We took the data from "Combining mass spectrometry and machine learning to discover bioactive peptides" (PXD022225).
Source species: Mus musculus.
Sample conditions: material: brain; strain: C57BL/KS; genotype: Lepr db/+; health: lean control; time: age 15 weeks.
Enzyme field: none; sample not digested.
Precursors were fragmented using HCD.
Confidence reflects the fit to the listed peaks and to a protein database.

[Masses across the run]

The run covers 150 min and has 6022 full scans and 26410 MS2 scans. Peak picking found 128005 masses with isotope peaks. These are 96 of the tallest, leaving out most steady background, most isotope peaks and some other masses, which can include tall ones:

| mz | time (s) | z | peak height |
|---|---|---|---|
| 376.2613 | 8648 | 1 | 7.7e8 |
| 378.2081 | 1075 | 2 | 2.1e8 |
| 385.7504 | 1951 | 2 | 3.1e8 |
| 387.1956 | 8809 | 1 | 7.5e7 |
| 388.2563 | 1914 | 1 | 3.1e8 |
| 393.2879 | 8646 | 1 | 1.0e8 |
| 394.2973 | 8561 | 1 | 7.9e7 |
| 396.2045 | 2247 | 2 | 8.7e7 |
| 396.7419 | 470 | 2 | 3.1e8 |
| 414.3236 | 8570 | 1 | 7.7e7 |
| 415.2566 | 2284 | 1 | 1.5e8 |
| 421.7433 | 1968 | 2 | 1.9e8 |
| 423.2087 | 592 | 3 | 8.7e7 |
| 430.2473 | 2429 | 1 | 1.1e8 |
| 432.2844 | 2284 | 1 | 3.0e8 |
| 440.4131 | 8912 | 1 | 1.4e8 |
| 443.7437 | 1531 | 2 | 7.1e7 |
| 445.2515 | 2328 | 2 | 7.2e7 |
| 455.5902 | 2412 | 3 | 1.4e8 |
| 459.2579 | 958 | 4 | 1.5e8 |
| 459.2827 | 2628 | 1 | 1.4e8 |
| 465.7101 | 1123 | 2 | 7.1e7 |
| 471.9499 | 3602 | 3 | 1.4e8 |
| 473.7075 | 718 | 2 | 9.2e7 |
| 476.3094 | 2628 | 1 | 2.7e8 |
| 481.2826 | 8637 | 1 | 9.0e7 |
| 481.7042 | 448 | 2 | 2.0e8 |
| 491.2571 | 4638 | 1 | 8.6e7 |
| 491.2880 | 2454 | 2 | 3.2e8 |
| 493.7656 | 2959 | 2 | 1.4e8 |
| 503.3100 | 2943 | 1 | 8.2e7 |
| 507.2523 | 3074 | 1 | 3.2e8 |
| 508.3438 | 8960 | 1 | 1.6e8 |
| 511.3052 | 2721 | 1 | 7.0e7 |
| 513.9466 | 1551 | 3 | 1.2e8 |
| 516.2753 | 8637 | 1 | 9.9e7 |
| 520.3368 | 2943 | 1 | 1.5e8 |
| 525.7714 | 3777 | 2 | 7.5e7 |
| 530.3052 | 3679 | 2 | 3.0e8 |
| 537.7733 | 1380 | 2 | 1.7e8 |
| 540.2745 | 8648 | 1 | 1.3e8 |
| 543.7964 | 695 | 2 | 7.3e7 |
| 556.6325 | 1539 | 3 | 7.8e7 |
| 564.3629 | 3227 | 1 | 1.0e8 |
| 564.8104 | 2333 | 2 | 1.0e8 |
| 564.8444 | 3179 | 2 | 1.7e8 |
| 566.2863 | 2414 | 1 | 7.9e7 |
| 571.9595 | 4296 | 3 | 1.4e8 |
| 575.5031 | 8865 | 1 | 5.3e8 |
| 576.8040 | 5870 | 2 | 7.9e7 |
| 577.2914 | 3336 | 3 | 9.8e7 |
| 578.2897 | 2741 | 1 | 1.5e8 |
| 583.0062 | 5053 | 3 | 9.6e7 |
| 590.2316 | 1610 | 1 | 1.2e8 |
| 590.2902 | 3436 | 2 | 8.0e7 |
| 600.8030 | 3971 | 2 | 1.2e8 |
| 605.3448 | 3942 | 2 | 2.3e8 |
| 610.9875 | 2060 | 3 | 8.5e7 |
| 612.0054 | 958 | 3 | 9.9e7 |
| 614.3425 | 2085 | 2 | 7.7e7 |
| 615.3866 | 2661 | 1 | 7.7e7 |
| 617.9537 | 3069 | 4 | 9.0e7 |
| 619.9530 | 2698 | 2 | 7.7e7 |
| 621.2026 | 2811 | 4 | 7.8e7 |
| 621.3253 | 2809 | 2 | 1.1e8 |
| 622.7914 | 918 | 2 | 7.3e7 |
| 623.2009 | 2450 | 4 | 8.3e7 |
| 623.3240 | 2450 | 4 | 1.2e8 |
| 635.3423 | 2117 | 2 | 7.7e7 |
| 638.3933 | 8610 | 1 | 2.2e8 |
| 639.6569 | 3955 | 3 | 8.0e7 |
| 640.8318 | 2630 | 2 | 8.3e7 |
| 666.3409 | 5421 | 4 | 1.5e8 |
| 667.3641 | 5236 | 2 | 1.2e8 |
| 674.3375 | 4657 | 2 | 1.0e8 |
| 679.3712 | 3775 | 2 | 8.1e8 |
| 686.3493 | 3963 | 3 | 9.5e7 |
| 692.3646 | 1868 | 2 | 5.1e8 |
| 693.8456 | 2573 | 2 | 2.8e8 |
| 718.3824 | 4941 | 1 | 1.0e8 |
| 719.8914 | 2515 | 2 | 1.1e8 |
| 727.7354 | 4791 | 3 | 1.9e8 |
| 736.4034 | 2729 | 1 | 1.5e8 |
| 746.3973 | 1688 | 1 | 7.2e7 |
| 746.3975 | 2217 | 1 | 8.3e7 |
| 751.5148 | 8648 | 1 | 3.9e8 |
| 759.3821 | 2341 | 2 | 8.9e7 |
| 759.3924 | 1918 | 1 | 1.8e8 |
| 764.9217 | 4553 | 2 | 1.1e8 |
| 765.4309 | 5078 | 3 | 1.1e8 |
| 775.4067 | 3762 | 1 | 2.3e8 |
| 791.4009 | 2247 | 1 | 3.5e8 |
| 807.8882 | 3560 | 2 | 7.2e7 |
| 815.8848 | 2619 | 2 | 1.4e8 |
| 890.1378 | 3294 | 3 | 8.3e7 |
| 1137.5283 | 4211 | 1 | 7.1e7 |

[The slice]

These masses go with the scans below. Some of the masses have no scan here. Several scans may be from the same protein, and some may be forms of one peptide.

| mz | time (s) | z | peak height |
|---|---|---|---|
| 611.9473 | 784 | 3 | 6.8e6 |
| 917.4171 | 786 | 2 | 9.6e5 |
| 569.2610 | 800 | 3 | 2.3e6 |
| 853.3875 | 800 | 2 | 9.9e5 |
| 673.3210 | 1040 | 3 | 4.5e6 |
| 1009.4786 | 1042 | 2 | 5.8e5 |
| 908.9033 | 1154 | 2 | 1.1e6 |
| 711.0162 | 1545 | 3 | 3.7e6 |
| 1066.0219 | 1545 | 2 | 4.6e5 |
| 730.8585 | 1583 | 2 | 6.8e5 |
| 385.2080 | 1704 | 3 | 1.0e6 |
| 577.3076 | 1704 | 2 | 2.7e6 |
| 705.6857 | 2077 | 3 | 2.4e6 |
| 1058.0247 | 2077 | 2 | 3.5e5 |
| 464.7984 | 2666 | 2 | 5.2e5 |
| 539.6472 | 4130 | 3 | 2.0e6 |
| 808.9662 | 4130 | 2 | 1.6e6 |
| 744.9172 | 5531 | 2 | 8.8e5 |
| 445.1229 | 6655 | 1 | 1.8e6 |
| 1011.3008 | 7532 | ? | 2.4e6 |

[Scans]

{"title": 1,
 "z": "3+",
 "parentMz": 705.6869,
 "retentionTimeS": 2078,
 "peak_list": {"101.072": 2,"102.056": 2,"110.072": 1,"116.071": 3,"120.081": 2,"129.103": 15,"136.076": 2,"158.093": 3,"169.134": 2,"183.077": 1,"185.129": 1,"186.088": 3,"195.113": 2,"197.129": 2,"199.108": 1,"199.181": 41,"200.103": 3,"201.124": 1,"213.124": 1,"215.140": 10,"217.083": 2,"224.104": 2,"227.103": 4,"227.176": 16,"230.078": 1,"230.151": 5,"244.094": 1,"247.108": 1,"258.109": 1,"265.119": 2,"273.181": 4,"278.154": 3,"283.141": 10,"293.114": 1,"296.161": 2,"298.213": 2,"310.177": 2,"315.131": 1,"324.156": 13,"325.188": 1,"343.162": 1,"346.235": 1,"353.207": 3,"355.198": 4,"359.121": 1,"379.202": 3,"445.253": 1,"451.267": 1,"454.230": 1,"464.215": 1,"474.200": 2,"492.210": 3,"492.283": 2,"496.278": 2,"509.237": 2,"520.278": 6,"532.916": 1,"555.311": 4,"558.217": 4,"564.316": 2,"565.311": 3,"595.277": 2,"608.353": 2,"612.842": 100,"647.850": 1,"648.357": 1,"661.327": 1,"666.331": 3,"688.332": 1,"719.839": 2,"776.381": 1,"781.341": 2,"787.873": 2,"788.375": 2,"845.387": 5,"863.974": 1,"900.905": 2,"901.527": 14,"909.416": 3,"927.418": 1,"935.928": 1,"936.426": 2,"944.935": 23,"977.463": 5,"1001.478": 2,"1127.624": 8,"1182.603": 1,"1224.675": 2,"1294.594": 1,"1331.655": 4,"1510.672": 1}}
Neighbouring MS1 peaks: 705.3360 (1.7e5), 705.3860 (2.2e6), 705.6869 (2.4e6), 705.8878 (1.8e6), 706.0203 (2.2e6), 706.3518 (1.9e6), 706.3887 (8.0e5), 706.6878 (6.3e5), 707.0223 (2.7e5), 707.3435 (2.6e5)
Fragment annotation:
y2 278.154
y3 379.202
y5 595.277
y7 781.341
y9 977.463
y12 1331.655
y12++ 666.331
y14++ 787.873
y15++ 845.387
y16++ 909.416
y17++ 944.935
y18++ 1001.478
b2 227.176
b3 298.213
y16-NH3++ 900.905
y17-H2O++ 935.928
y17-NH3++ 936.426
a2 199.181
internal AQD 315.131
internal PEK 355.198
internal DNE 359.121
Imm-Q 101.072
Imm-E 102.056
y14++ isotope 788.375
Peptide: LIAQDNEPEKPVADSETKM
Certainty: almost certain, 99%
From: Excitatory amino acid transporter 1 (Slc1a3, P56564)

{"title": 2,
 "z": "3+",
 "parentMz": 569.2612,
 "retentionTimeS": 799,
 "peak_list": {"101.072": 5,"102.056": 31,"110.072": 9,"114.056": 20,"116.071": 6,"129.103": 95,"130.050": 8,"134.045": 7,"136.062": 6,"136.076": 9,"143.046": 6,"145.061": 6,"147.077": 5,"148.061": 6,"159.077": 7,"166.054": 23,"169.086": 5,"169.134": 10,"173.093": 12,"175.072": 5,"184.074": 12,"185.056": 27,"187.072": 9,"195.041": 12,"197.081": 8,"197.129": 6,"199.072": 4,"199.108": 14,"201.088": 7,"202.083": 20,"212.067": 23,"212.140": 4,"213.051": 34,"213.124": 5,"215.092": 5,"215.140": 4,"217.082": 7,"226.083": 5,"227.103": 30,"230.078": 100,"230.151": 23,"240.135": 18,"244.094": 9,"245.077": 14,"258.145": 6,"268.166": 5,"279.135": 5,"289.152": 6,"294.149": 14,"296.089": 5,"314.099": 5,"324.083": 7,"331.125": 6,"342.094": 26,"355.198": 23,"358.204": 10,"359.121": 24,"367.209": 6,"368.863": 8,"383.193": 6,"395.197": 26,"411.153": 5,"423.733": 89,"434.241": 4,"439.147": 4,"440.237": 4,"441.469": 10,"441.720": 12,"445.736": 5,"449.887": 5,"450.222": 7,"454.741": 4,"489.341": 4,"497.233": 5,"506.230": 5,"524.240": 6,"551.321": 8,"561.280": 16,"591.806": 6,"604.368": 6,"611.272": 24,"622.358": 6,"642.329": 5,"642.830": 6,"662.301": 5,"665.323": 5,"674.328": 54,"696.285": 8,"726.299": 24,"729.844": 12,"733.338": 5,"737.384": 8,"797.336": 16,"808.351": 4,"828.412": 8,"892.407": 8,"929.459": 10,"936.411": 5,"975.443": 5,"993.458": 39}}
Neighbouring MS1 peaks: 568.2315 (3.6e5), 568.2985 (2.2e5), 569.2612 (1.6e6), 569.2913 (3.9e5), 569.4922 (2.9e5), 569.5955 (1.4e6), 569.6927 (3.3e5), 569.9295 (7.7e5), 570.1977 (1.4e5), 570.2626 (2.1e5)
Fragment annotation:
y1 166.054
y2 294.149
y3 395.197
y4 524.240
y5 611.272
y6 726.299
y7 797.336
y9 993.458
y9++ 497.233
y10++ 561.280
y12++ 674.328
y12+++ 449.887
b2 230.078
b3 359.121
y2-CH4SO 230.151
y4-H2O 506.230
y6-CH4SO 662.301
y7-CH4SO 733.338
y9-CH4SO 929.459
y9-H2O 975.443
y12-CH4SO++ 642.329
y12-H2O++ 665.323
y13-H2O++ 729.844
b2-H2O 212.067
b2-NH3 213.051
b3-NH3 342.094
b4-NH3 439.147
b6-NH3 696.285
b8-NH3 892.407
a2 202.083
a3 331.125
internal PVA 268.166
internal PEK 355.198
internal PVAD 383.193
internal PEKPV 551.321
internal PEKPVA 622.358
Imm-E 102.056
y12+++ isotope 450.222
y12-CH4SO++ isotope 642.830
Peptide: DNEPEKPVADSETKM(+15.99)
Certainty: almost certain, 99%
From: Excitatory amino acid transporter 1 (Slc1a3, P56564)

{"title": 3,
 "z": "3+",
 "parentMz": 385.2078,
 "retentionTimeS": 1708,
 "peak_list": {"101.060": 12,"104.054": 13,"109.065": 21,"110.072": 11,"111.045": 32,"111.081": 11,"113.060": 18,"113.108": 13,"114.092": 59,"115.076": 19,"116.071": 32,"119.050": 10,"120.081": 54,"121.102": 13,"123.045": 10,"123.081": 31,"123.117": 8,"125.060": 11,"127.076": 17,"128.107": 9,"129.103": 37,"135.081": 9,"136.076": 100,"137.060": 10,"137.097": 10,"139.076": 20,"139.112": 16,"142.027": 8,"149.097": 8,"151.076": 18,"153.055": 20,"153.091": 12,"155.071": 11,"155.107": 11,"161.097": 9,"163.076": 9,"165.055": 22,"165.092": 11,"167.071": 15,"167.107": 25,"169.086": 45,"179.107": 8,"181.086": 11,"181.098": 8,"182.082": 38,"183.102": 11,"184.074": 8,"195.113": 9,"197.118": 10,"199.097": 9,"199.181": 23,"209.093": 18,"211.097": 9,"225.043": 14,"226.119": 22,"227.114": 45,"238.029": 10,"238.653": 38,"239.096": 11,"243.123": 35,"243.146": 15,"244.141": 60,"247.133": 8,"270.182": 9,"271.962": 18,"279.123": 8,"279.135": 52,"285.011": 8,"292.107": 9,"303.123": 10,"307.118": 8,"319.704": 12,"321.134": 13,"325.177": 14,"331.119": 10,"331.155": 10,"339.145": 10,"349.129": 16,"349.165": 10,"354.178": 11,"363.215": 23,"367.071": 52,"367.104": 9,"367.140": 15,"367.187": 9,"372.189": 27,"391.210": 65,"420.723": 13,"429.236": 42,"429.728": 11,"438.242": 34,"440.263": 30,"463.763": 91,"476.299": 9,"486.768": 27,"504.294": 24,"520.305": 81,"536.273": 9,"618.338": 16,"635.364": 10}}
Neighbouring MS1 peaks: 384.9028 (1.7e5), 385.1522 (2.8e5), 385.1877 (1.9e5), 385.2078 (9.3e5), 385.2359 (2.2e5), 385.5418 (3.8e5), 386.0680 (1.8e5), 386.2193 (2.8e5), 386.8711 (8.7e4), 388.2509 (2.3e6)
Fragment annotation:
y1 182.082
y2 279.135
y4 536.273
b2 244.141
b3 391.210
b4 504.294
b5 618.338
b7++ 438.242
b8++ 486.768
b2-NH3 227.114
b7-H2O++ 429.236
b7-NH3++ 429.728
a3 363.215
a4 476.299
internal NKE-H2O 354.178
internal NKE 372.189
Imm-F 120.081
Imm-Y 136.076
Peptide: SRFLNKEPY
Certainty: almost certain, 99%
From: Lysosomal protective protein (Ctsa, P16675)

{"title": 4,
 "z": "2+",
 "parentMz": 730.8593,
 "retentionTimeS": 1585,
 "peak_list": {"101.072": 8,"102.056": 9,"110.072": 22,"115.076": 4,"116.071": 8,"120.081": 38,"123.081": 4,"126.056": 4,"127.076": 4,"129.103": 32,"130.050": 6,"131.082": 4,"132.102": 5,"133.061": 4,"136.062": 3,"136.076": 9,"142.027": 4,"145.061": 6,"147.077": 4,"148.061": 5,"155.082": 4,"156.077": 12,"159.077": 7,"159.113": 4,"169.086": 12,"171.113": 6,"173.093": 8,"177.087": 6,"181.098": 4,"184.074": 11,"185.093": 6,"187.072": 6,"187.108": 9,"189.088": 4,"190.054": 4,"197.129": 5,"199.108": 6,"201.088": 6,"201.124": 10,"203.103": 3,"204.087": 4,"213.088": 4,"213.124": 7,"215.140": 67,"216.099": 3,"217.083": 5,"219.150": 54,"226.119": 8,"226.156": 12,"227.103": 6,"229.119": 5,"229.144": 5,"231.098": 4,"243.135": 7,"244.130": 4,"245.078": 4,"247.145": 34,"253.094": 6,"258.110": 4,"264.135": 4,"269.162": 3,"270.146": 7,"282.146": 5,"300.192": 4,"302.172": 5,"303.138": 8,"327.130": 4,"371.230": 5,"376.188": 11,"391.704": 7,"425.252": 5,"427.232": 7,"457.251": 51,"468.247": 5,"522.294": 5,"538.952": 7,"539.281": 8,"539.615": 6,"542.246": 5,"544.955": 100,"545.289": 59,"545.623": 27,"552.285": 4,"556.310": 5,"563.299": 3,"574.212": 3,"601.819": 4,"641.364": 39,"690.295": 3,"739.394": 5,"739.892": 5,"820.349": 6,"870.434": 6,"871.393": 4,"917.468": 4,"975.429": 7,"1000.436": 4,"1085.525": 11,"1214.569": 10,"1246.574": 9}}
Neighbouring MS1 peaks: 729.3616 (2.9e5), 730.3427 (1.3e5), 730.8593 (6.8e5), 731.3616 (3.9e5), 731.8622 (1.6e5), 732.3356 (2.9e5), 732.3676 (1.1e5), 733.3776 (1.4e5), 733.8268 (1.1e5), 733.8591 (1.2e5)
Fragment annotation:
y2 215.140
y3 302.172
y6 641.364
y8 870.434
y10 1085.525
y11 1214.569
b2 247.145
b3 376.188
b7 820.349
b11 1246.574
y2-H2O 197.129
a2 219.150
internal NDP 327.130
internal PKNS 427.232
Imm-Q 101.072
Imm-E 102.056
Imm-F 120.081
Peptide: FVESQNDPKNSPV
Certainty: almost certain, 99%
From: Lysosomal protective protein (Ctsa, P16675)

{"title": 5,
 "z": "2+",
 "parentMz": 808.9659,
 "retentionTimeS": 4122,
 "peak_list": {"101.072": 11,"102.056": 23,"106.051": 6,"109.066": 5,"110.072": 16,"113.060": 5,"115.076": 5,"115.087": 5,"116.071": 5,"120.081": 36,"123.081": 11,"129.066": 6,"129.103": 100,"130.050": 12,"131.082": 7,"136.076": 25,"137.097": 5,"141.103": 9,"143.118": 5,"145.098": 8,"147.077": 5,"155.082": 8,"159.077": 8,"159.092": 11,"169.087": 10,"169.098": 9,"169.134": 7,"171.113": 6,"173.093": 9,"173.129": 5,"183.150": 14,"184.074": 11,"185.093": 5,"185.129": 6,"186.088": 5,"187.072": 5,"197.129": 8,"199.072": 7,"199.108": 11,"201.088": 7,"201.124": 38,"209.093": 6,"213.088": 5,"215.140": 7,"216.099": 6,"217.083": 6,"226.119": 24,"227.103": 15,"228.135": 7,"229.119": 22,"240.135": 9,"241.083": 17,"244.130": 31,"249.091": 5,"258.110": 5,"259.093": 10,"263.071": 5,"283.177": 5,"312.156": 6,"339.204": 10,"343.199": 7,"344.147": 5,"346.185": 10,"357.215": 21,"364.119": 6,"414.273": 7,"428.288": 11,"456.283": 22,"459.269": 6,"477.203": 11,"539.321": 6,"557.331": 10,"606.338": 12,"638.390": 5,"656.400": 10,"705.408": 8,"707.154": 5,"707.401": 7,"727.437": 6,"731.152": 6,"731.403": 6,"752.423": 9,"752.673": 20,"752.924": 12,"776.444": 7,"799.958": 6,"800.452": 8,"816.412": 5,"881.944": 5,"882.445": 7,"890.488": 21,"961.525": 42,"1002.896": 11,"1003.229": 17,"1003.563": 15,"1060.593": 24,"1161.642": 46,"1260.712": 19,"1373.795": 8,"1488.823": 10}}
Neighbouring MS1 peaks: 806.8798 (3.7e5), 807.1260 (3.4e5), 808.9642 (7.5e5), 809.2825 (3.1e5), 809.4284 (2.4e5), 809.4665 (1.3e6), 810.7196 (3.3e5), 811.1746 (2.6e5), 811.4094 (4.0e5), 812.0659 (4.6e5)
Fragment annotation:
y3 346.185
y4 459.269
y5 606.338
y6 705.408
y7 776.444
y8 890.488
y9 961.525
y10 1060.593
y11 1161.642
y12 1260.712
y13 1373.795
y14 1488.823
b2 244.130
b3 357.215
b4 456.283
b5 557.331
b6 656.400
b7 727.437
b2-H2O 226.119
b2-NH3 227.103
b3-H2O 339.204
b5-H2O 539.321
b6-H2O 638.390
a4 428.288
precursor-H2O++ 799.958
precursor-NH3++ 800.452
Imm-F 120.081
Peptide: KDIVTVANAVFLRNG
Certainty: almost certain, 99%
From: Glia-derived nexin (Serpine2, Q07235)

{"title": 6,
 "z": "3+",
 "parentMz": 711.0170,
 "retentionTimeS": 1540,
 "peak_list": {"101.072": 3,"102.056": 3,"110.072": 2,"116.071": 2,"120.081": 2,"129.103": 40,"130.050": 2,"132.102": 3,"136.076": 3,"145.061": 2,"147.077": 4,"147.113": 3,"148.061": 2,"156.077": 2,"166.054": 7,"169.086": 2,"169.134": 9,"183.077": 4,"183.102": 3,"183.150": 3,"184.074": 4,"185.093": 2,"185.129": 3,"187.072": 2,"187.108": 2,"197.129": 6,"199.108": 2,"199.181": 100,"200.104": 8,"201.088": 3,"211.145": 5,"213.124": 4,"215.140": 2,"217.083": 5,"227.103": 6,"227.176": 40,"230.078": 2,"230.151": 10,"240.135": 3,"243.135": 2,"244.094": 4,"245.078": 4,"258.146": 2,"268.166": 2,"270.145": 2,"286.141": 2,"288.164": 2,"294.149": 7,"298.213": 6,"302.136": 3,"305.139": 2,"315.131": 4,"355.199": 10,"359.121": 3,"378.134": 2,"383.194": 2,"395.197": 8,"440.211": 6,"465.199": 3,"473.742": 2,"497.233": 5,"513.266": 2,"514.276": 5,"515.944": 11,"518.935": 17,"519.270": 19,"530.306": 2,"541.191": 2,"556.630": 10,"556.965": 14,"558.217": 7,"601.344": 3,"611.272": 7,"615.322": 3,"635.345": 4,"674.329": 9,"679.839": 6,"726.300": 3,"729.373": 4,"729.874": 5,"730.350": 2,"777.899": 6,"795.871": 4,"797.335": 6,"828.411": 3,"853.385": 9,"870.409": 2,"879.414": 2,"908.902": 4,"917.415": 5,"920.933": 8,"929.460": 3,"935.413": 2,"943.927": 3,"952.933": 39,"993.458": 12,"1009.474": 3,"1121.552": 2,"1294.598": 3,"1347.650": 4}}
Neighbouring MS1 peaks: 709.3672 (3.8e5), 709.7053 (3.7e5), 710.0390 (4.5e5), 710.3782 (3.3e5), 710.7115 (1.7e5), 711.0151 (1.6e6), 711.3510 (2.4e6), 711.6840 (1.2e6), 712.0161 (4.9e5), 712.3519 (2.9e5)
Compared with scan 1, the neutral mass is about 15.99 Da heavier. Recurring here: that scan's b2 and b3. Shifted by that mass: that scan's y2 to 294.149, y3 to 395.197, y5 to 611.272, y7 to 797.335, y9 to 993.458.
Fragment annotation:
y1 166.054
y2 294.149
y3 395.197
y5 611.272
y6 726.300
y7 797.335
y9 993.458
y9++ 497.233
y10 1121.552
y12 1347.650
y12++ 674.329
y14++ 795.871
y15++ 853.385
y16++ 917.415
y17++ 952.933
y18++ 1009.474
b2 227.176
b3 298.213
y2-CH4SO 230.151
y9-CH4SO 929.460
y16-NH3++ 908.902
y17-CH4SO++ 920.933
y17-H2O++ 943.927
a2 199.181
internal PV-CO 169.134
internal IA 185.129
internal AD 187.072
internal PV 197.129
internal EP-CO 199.108
internal AQ 200.104
internal SE 217.083
internal EP 227.103
internal DN 230.078
internal EK-H2O 240.135
internal QD 244.094
internal EK 258.146
internal PVA 268.166
internal VAD 286.141
internal AQD 315.131
internal PEK 355.199
internal DNE 359.121
internal PVAD 383.194
Imm-Q 101.072
Imm-E 102.056
Peptide: LIAQDNEPEKPVADSETKM(+15.99)
Certainty: almost certain, 99%
From: Excitatory amino acid transporter 1 (Slc1a3, P56564)

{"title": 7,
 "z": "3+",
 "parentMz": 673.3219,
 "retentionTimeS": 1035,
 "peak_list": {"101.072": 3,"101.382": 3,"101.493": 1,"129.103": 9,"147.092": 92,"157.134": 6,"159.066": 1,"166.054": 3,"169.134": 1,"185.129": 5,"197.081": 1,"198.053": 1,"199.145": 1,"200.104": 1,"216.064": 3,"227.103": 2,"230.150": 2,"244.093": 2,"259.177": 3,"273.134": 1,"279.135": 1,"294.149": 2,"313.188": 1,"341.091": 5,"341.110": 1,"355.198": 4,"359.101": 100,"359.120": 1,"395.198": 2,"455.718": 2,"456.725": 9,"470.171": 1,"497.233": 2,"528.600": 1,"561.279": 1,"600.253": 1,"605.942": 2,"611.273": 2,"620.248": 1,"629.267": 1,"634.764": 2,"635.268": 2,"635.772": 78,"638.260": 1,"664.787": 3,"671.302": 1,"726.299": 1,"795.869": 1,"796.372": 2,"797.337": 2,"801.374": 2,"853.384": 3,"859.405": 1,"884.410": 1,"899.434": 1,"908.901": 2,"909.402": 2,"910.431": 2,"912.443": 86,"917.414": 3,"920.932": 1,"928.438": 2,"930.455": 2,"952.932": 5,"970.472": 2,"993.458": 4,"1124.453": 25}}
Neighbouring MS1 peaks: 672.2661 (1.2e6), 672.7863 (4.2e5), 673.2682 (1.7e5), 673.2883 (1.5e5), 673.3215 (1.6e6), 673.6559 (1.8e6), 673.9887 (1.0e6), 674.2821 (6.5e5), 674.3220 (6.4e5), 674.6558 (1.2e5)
Relative to scan 6, the neutral mass is about 113.09 Da lighter. The peaks in common include scan 6's y6, y7, y9, y9++, y14++, y15++, y16++ and y17++. Moved by the same mass: that scan's b3 to 185.129 (b2 here).
Fragment annotation:
y1 166.054
y2 294.149
y3 395.198
y5 611.273
y6 726.299
y7 797.337
y9 993.458
y9++ 497.233
y10++ 561.279
y14++ 795.869
y15++ 853.384
y16++ 917.414
y17++ 952.932
b2 185.129
b3 313.188
b6 671.302
y2-CH4SO 230.150
y16-NH3++ 908.901
y17-CH4SO++ 920.932
a2 157.134
Imm-Q 101.072
y14++ isotope 796.372
y16-NH3++ isotope 909.402
Peptide: IAQDNEPEKPVADSETKM(+15.99)
Certainty: highly likely, 90%
From: Excitatory amino acid transporter 1 (Slc1a3, P56564)

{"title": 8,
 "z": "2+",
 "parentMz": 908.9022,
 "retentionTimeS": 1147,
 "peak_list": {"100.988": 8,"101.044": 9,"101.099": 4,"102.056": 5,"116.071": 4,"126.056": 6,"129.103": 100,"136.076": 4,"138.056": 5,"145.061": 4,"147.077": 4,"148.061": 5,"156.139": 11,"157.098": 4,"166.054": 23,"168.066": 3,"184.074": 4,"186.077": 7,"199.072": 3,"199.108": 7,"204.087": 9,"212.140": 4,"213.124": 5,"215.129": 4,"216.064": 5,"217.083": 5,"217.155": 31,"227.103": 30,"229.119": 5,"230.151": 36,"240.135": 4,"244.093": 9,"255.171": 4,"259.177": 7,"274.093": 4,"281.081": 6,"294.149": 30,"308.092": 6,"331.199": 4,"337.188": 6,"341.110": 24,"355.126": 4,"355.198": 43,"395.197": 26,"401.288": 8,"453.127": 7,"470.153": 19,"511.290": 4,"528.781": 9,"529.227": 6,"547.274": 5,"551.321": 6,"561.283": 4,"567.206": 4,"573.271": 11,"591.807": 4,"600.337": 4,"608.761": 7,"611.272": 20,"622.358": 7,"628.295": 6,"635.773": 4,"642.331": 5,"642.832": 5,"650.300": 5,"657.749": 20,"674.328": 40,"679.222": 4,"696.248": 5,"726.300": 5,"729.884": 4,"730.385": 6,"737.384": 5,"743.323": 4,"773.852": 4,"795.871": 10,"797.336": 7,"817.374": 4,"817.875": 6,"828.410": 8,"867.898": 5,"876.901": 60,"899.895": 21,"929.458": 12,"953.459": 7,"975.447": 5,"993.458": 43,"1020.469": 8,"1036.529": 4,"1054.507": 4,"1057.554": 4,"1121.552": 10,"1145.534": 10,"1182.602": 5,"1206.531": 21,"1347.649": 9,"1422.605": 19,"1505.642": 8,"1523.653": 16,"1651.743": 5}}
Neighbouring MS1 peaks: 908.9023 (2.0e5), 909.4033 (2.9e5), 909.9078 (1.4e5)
Against scan 2, this peptide measures about 111.03 Da heavier. Recurring here: scan 2's y2, y3, y5, y6, y7, y9, y10++ and y12++. Moved by the same mass: scan 2's b2 to 341.110 (b3 here), b3 to 470.153 (b4 here).
Fragment annotation:
y1 166.054
y2 294.149
y3 395.197
y5 611.272
y6 726.300
y7 797.336
y9 993.458
y10 1121.552
y10++ 561.283
y12 1347.649
y12++ 674.328
y14++ 795.871
b3 341.110
b4 470.153
b5 567.206
b6 696.248
b9 1020.469
b11 1206.531
b13 1422.605
b14 1523.653
b15 1651.743
y2-CH4SO 230.151
y3-CH4SO 331.199
y5-CH4SO 547.274
y9-CH4SO 929.458
y9-H2O 975.447
y10-CH4SO 1057.554
y12-CH4SO++ 642.331
b4-NH3 453.127
b6-NH3 679.222
b14-H2O 1505.642
b15-H2O++ 817.374
a2 199.072
precursor-CH4SO++ 876.901
precursor-H2O++ 899.895
internal PEK-H2O 337.188
internal PEK 355.198
internal PEKPV 551.321
internal PEKPVA 622.358
Imm-E 102.056
y12-CH4SO++ isotope 642.832
b15-H2O++ isotope 817.875
Peptide: (-17.03)-QDNEPEKPVADSETKM(+15.99)
Certainty: almost certain, 99%
From: Excitatory amino acid transporter 1 (Slc1a3, P56564)

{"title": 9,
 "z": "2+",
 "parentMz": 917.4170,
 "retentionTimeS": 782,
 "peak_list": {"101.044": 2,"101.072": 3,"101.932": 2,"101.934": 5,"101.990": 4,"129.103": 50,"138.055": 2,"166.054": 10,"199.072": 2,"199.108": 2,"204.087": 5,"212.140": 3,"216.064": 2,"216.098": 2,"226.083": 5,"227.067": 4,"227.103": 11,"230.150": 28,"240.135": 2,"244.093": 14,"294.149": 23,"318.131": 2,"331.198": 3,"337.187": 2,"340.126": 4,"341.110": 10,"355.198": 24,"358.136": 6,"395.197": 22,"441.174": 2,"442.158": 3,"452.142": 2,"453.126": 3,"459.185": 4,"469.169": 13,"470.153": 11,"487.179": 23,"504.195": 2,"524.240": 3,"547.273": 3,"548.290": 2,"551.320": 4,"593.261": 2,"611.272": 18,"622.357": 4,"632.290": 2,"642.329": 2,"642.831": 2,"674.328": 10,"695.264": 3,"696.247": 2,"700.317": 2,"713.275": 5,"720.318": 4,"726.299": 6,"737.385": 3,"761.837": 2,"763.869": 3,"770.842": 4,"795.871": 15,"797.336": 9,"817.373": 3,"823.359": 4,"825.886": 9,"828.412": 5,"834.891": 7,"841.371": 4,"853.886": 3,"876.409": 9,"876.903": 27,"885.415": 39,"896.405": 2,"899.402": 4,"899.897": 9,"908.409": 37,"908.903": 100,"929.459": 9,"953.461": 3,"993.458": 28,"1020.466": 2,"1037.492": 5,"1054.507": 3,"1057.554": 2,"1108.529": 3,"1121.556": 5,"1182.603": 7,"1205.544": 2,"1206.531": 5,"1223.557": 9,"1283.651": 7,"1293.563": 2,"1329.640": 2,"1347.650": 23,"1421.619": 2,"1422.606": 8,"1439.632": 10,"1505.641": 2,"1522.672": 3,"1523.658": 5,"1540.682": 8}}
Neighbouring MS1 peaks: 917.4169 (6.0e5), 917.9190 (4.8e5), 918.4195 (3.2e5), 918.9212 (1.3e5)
Against scan 8, this peptide measures about 17.03 Da heavier. Recurring here: that scan's y5, y6, y7, y9, y10, y12, y12++ and y14++. Shifted by that mass: that scan's b3 to 358.136, b4 to 487.179, b6 to 713.275, b9 to 1037.492, b11 to 1223.557.
Fragment annotation:
y1 166.054
y2 294.149
y3 395.197
y4 524.240
y5 611.272
y6 726.299
y7 797.336
y8 896.405
y9 993.458
y10 1121.556
y12 1347.650
y12++ 674.328
y14++ 795.871
b2 244.093
b3 358.136
b4 487.179
b6 713.275
b7 841.371
b9 1037.492
b10 1108.529
b11 1223.557
b13 1439.632
b13++ 720.318
b14 1540.682
b14++ 770.842
b15++ 834.891
y2-CH4SO 230.150
y3-CH4SO 331.198
y5-CH4SO 547.273
y5-H2O 593.261
y9-CH4SO 929.459
y10-CH4SO 1057.554
y12-CH4SO 1283.651
y12-H2O 1329.640
y12-CH4SO++ 642.329
y14-CH4SO++ 763.869
b2-H2O 226.083
b2-NH3 227.067
b3-H2O 340.126
b3-NH3 341.110
b4-H2O 469.169
b4-NH3 470.153
b6-H2O 695.264
b6-NH3 696.247
b7-H2O 823.359
b9-NH3 1020.466
b11-H2O 1205.544
b11-NH3 1206.531
b12-NH3 1293.563
b13-H2O 1421.619
b13-NH3 1422.606
b14-H2O 1522.672
b14-NH3 1523.658
b14-H2O++ 761.837
b15-H2O++ 825.886
a1 101.072
a2 216.098
a4 459.185
precursor-CH4SO++ 885.415
precursor-H2O++ 908.409
precursor-NH3++ 908.903
internal EP-CO 199.108
internal EP 227.103
internal SET 318.131
internal PEK-H2O 337.187
internal PEK 355.198
internal PEKPV 551.320
internal PEKPVA 622.357
y12-CH4SO++ isotope 642.831
Peptide: QDNEPEKPVADSETKM(+15.99)
Certainty: almost certain, 99%
From: Excitatory amino acid transporter 1 (Slc1a3, P56564)

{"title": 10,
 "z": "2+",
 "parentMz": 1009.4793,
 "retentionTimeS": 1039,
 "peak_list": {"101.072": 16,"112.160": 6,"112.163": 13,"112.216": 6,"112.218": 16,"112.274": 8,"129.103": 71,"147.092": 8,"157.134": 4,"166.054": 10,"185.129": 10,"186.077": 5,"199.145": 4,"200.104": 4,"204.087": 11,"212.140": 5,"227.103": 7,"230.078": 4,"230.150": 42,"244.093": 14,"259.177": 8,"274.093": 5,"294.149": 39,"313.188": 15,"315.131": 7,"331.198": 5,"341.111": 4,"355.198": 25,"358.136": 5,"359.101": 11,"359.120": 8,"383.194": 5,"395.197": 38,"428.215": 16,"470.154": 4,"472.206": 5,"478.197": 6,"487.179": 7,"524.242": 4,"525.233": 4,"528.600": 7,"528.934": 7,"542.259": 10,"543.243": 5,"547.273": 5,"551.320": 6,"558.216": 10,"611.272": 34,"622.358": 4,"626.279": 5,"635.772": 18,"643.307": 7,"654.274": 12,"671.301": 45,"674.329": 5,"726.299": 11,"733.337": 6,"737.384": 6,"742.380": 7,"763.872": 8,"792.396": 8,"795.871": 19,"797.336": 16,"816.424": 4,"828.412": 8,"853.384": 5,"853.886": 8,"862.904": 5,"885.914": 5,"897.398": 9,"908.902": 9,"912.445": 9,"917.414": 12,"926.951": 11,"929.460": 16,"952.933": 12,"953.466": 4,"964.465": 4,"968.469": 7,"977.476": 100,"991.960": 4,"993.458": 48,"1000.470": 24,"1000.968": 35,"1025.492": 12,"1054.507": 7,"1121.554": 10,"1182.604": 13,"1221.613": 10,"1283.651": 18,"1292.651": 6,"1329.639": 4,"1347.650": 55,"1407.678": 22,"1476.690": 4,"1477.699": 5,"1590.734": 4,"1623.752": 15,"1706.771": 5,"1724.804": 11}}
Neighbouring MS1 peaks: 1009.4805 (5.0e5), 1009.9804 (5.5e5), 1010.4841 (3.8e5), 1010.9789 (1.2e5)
Same neutral mass as scan 7, at another charge and at about the same time. Recurring here: scan 7's y5, y6, y7, y9, y14++, y15++, y16++ and y17++.
Fragment annotation:
y1 166.054
y2 294.149
y3 395.197
y4 524.242
y5 611.272
y6 726.299
y7 797.336
y9 993.458
y10 1121.554
y12 1347.650
y12++ 674.329
y13 1476.690
y14 1590.734
y14++ 795.871
y15++ 853.384
y16++ 917.414
y17++ 952.933
b2 185.129
b3 313.188
b4 428.215
b5 542.259
b6 671.301
b8 897.398
b9 1025.492
b11 1221.613
b12 1292.651
b13 1407.678
b15 1623.752
b16 1724.804
b16++ 862.904
b17++ 926.951
y2-CH4SO 230.150
y3-CH4SO 331.198
y5-CH4SO 547.273
y7-CH4SO 733.337
y9-CH4SO 929.460
y12-CH4SO 1283.651
y12-H2O 1329.639
y14-CH4SO++ 763.872
y16-NH3++ 908.902
b5-NH3 525.233
b6-NH3 654.274
a2 157.134
a6 643.307
precursor-CH4SO++ 977.476
precursor-H2O++ 1000.470
precursor-NH3++ 1000.968
internal AQ 200.104
internal EP 227.103
internal DN 230.078
internal QD 244.093
internal AQD 315.131
internal DNE-H2O 341.111
internal PEK 355.198
internal QDN 358.136
internal DNE 359.120
internal PVAD 383.194
internal QDNE 487.179
internal PEKPV 551.320
internal PEKPVA 622.358
Imm-Q 101.072
y15++ isotope 853.886
y13 isotope 1477.699
Peptide: IAQDNEPEKPVADSETKM(+15.99)
Certainty: almost certain, 99%
From: Excitatory amino acid transporter 1 (Slc1a3, P56564)

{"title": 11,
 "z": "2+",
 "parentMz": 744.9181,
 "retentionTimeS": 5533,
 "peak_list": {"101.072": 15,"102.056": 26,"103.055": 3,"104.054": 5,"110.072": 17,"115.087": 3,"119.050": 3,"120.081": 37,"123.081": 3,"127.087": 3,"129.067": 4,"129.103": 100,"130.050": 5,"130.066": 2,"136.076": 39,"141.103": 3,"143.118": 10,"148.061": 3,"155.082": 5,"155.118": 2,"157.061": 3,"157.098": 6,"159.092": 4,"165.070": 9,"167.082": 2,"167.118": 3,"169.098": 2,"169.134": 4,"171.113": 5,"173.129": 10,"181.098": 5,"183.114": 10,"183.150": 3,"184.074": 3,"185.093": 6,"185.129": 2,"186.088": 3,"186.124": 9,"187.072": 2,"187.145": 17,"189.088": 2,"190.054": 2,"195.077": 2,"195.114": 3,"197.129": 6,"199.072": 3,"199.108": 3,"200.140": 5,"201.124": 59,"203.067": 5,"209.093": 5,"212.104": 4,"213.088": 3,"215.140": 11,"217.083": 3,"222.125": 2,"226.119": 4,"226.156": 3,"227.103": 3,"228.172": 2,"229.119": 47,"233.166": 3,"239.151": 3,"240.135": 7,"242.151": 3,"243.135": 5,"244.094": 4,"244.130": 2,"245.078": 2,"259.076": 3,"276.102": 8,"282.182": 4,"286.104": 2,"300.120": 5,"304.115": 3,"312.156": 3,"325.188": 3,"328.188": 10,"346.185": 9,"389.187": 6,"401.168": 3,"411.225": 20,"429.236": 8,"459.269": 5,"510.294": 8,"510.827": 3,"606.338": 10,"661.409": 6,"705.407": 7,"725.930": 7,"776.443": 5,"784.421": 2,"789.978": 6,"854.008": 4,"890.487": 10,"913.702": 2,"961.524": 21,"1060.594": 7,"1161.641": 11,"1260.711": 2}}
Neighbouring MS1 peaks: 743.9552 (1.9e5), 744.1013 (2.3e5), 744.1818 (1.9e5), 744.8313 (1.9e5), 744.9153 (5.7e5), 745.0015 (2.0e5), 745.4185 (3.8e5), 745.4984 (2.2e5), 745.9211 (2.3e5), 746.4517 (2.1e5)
Relative to scan 5, the neutral mass is about 128.10 Da lighter. Recurring here: scan 5's y5, y6, y7, y8, y9, y10, y11 and y12. Moved by the same mass: that scan's b3 to 229.119 (b2 here), b4 to 328.188 (b3 here), b5 to 429.236 (b4 here).
Fragment annotation:
y3 346.185
y4 459.269
y5 606.338
y6 705.407
y7 776.443
y8 890.487
y9 961.524
y10 1060.594
y11 1161.641
y12 1260.711
b2 229.119
b3 328.188
b4 429.236
b8 784.421
b4-H2O 411.225
b5-H2O 510.294
a2 201.124
Imm-F 120.081
Peptide: DIVTVANAVFLRNG
Certainty: almost certain, 99%
From: Glia-derived nexin (Serpine2, Q07235)

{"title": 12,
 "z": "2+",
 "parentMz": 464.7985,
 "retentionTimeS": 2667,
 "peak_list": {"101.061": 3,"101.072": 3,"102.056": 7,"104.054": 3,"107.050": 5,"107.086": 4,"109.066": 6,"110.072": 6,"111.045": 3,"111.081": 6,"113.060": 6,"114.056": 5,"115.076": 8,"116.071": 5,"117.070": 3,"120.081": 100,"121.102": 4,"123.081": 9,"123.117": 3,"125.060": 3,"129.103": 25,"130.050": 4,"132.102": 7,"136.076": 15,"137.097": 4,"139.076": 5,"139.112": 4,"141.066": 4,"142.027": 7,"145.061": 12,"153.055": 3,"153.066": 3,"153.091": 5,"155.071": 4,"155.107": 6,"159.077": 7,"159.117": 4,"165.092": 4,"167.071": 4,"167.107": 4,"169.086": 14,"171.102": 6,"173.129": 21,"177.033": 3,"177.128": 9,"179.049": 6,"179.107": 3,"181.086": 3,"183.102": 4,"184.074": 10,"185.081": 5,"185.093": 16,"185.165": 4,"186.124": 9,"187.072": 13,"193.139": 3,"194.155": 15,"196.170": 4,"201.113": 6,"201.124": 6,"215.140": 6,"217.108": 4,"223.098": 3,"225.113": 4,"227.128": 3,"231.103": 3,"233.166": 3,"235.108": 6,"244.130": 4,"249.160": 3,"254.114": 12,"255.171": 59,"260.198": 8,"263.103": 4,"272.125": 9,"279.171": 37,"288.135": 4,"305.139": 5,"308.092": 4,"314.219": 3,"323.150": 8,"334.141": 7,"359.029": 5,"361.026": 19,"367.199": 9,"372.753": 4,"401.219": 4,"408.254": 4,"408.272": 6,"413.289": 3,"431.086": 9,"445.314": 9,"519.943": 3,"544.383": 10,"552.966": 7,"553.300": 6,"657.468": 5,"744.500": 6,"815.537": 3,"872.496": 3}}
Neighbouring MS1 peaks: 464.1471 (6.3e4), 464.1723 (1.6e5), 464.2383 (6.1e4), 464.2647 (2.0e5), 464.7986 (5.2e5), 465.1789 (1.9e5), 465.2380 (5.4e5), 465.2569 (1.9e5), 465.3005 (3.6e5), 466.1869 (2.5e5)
Fragment annotation:
y1 132.102
y2 260.198
y4 445.314
y5 544.383
y6 657.468
y7 744.500
y7++ 372.753
y8 815.537
y8++ 408.272
b1 114.056
b2 185.093
b3 272.125
b3-H2O 254.114
b4-H2O 367.199
a3 244.130
Peptide: (+42.01)-AASLVGKKI
Certainty: highly likely, 90%
From: Inosine triphosphate pyrophosphatase (Itpa, Q9D892)

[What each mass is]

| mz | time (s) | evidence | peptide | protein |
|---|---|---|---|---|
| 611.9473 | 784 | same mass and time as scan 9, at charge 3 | QDNEPEKPVADSETKM(+15.99) | Slc1a3 |
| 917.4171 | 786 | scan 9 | QDNEPEKPVADSETKM(+15.99) | Slc1a3 |
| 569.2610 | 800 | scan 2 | DNEPEKPVADSETKM(+15.99) | Slc1a3 |
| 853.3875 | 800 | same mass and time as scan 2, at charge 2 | DNEPEKPVADSETKM(+15.99) | Slc1a3 |
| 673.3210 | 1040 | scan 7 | IAQDNEPEKPVADSETKM(+15.99) | Slc1a3 |
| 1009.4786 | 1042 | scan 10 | IAQDNEPEKPVADSETKM(+15.99) | Slc1a3 |
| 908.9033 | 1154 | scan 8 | (-17.03)-QDNEPEKPVADSETKM(+15.99) | Slc1a3 |
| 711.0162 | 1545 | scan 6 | LIAQDNEPEKPVADSETKM(+15.99) | Slc1a3 |
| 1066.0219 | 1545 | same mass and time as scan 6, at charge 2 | LIAQDNEPEKPVADSETKM(+15.99) | Slc1a3 |
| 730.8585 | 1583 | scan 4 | FVESQNDPKNSPV | Ctsa |
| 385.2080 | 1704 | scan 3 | SRFLNKEPY | Ctsa |
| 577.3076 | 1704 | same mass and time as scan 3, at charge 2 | SRFLNKEPY | Ctsa |
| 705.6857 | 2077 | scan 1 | LIAQDNEPEKPVADSETKM | Slc1a3 |
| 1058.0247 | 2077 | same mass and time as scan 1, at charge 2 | LIAQDNEPEKPVADSETKM | Slc1a3 |
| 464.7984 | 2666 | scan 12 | (+42.01)-AASLVGKKI | Itpa |
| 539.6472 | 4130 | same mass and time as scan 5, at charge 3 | KDIVTVANAVFLRNG | Serpine2 |
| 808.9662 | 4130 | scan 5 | KDIVTVANAVFLRNG | Serpine2 |
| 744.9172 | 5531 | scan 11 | DIVTVANAVFLRNG | Serpine2 |
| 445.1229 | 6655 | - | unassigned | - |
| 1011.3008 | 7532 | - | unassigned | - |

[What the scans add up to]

- Scans 1, 2, 6, 7, 8, 9 and 10: 4 peptides of Excitatory amino acid transporter 1 (Slc1a3, P56564). These scans cover residues 525-543 of its 543 residues.
- Scans 3 and 4: 2 peptides of Lysosomal protective protein (Ctsa, P16675). These scans cover residues 61-73 and 466-474 of its 474 residues.
- Scans 5 and 11: 2 peptides of Glia-derived nexin (Serpine2, Q07235). These scans cover residues 105-119 of its 397 residues.